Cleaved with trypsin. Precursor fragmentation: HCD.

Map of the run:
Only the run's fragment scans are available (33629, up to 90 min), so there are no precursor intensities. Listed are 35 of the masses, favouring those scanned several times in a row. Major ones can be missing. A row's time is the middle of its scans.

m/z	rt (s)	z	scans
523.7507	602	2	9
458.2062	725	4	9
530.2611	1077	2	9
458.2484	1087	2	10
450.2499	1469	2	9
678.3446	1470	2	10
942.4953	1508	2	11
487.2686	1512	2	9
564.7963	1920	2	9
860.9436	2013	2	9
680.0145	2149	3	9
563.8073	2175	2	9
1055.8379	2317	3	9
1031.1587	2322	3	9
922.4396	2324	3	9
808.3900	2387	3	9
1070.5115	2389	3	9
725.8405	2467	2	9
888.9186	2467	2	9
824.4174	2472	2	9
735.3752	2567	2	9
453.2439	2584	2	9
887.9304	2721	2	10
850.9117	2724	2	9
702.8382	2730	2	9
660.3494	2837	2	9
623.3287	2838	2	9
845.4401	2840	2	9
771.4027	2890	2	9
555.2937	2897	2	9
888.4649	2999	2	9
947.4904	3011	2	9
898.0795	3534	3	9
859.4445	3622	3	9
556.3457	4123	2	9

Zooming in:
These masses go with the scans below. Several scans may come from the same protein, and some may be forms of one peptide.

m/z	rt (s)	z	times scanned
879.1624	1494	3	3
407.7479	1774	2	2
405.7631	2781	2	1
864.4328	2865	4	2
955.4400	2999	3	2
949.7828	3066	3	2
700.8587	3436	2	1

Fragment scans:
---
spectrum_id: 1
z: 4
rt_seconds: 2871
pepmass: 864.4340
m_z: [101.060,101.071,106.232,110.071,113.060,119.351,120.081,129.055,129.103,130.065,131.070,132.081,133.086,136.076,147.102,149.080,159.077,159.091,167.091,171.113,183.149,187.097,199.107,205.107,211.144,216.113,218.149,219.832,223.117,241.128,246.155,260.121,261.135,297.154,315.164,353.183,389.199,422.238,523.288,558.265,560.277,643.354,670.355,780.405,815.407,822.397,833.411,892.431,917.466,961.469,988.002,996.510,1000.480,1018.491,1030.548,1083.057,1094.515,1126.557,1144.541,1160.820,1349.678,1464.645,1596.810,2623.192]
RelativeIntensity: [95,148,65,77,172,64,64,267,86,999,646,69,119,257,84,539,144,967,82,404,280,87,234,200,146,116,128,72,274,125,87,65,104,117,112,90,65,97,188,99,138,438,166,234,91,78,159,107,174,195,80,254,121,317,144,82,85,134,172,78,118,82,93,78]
Fragment assignments: {"101.071": "imm(Q)", "110.071": "imm(H)", "120.081": "imm(F)", "129.103": "y_1-H2O", "136.076": "imm(Y)", "159.077": "int. SA", "159.091": "imm(W)", "167.091": "y_3^2+", "171.113": "a_2", "183.149": "int. PI-CO", "199.107": "b_2", "211.144": "int. PI", "218.149": "y_2", "260.121": "int. SAT", "315.164": "y_3-H2O", "422.238": "int. PPAGV", "523.288": "b_6", "643.354": "y_6", "670.355": "b_7", "780.405": "y_7", "815.407": "b_8-H2O", "833.411": "b_8", "892.431": "b_26^3+", "917.466": "y_8", "961.469": "b_9", "988.002": "y_19-NH3^2+", "996.510": "y_19^2+", "1000.480": "b_10-H2O", "1018.491": "b_10", "1030.548": "y_9", "1596.810": "y_15"}
Candidates, best first:
  TPPAGVFYQGWSATPIANGSLGHDIHHPRGDAK	fairly high, 90%

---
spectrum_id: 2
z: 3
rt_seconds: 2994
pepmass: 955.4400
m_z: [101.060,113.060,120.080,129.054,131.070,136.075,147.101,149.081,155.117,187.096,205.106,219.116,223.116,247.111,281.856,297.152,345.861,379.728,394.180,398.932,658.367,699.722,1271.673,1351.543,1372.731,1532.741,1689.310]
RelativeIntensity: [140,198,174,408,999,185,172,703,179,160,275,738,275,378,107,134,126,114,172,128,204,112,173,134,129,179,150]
Fragment assignments: {"120.080": "imm(F)", "136.075": "imm(Y)", "219.116": "a_2", "247.111": "b_2", "394.180": "b_3", "658.367": "y_6", "1271.673": "y_12", "1372.731": "y_13", "1532.741": "y_14"}
Candidates, best first:
  M[+15.9949]VFTSSADGGSYIC[+57.0215]TGTLLNN[+0.9840]GNSPKR	low, 55%

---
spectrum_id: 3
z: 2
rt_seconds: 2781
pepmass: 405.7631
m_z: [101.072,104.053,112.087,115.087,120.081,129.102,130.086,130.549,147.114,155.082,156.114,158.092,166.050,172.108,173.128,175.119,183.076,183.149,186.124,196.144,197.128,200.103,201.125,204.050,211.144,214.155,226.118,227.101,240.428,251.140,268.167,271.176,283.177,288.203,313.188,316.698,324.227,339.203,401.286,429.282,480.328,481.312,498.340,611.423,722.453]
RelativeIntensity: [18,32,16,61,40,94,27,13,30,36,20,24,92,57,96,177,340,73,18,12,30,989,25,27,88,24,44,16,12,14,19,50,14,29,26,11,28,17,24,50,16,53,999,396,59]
Fragment assignments: {"101.072": "imm(Q)", "112.087": "imm(R-NH3)", "158.092": "y_1-NH3", "172.108": "a_2", "175.119": "y_1", "183.076": "b_2-NH3", "183.149": "int. IP-CO", "200.103": "b_2", "211.144": "int. IP", "271.176": "y_2-NH3", "288.203": "y_2", "313.188": "b_3", "324.227": "int. IPI", "339.203": "int. QIP", "401.286": "y_3", "480.328": "y_4-H2O", "481.312": "y_4-NH3", "498.340": "y_4", "611.423": "y_5", "722.453": "y_6-NH3"}
Candidates, best first:
  AQIPILR	medium, 80%

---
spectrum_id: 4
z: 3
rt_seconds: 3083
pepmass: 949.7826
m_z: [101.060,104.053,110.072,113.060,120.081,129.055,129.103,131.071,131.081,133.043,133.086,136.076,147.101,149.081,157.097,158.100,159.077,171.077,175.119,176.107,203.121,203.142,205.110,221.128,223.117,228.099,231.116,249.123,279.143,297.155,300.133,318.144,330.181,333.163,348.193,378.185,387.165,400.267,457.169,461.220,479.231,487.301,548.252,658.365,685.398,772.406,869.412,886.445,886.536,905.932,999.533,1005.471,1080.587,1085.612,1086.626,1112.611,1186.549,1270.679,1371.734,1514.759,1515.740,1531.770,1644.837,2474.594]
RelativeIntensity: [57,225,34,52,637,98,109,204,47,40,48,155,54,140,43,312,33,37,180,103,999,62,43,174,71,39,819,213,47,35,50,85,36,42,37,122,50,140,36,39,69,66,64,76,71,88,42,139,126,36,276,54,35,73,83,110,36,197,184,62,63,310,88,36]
Fragment assignments: {"104.053": "imm(M)", "120.081": "imm(F)", "131.081": "int. SA-CO", "133.043": "imm(C(cam))", "136.076": "imm(Y)", "159.077": "int. SA", "175.119": "y_1", "203.121": "a_2", "221.128": "int. FT-CO", "231.116": "b_2", "249.123": "int. FT", "330.181": "int. VFT-H2O", "348.193": "int. VFT", "378.185": "b_3", "400.267": "y_3", "461.220": "b_4-H2O", "479.231": "b_4", "487.301": "y_4", "548.252": "b_5-H2O", "658.365": "y_6", "772.406": "y_7", "869.412": "y_8-NH3", "886.445": "y_8", "999.533": "y_9", "1112.611": "y_10", "1270.679": "y_12", "1371.734": "y_13", "1531.770": "y_14", "1644.837": "y_15"}
Candidates, best first:
  MVFTSSADGGSYIC[+57.0215]TGTLLNNGNSPKR	high, 99%

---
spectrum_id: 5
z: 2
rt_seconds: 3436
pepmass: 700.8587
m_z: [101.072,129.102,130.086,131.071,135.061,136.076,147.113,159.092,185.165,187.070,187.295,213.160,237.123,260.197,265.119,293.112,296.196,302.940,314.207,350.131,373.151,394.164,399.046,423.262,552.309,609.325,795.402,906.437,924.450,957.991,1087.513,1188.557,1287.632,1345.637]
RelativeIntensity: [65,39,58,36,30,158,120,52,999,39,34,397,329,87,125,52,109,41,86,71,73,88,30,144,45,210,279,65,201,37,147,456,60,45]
Fragment assignments: {"129.102": "y_1-H2O", "130.086": "y_1-NH3", "136.076": "imm(Y)", "147.113": "y_1", "159.092": "imm(W)", "185.165": "a_2", "187.070": "int. GE", "213.160": "b_2", "237.123": "int. TY-CO", "260.197": "y_2", "265.119": "int. TY", "293.112": "int. YE", "296.196": "b_3-H2O", "314.207": "b_3", "373.151": "int. EWG", "394.164": "int. TYE", "423.262": "y_3", "552.309": "y_4", "609.325": "y_5", "795.402": "y_6", "906.437": "y_7-H2O", "924.450": "y_7", "1087.513": "y_8", "1188.557": "y_9", "1287.632": "y_10"}
Candidates, best first:
  IVTYEWGEYIK	high, 99%

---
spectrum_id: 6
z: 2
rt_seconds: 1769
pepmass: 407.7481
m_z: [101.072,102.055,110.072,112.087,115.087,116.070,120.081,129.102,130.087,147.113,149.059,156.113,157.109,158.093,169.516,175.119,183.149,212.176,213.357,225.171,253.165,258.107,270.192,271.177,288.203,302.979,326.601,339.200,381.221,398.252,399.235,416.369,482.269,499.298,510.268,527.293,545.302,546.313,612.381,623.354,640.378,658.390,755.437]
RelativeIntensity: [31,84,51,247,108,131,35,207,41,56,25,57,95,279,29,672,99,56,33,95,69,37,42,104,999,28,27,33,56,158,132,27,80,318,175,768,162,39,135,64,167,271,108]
Fragment assignments: {"102.055": "imm(E)", "112.087": "imm(R-NH3)", "157.109": "y_1-H2O", "158.093": "y_1-NH3", "175.119": "y_1", "253.165": "b_2-NH3", "258.107": "int. EAG", "270.192": "b_2", "271.177": "y_2-NH3", "288.203": "y_2", "381.221": "b_3-H2O", "398.252": "y_4-H2O", "399.235": "b_3", "499.298": "a_5", "510.268": "b_5-NH3", "527.293": "b_5", "545.302": "y_5", "612.381": "a_6", "623.354": "b_6-NH3", "640.378": "b_6", "658.390": "y_6"}
Candidates, best first:
  RLEAGLR	low, 45%
  RIEAGIR	low, 45%
Leucine and isoleucine cannot be told apart here.
Source protein: Cohesin subunit SA-1 (STAG1, Q8WVM7)

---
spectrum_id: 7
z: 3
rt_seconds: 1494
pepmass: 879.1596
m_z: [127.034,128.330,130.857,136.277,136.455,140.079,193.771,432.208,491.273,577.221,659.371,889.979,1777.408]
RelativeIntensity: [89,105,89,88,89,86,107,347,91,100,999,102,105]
Fragment assignments: none made
Candidates, best first: none found

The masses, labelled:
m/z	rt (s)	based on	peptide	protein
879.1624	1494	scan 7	unassigned	-
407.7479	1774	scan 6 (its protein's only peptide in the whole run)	RLEAGLR (I or L uncertain)	STAG1 (rests on one peptide)
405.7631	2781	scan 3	AQIPILR (uncertain)	-
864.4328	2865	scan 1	TPPAGVFYQGWSATPIANGSLGHDIHHPRGDAK	-
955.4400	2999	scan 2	M[+15.9949]VFTSSADGGSYIC[+57.0215]TGTLLNN[+0.9840]GNSPKR (uncertain)	-
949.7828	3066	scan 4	MVFTSSADGGSYIC[+57.0215]TGTLLNNGNSPKR	-
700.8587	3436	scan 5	IVTYEWGEYIK	-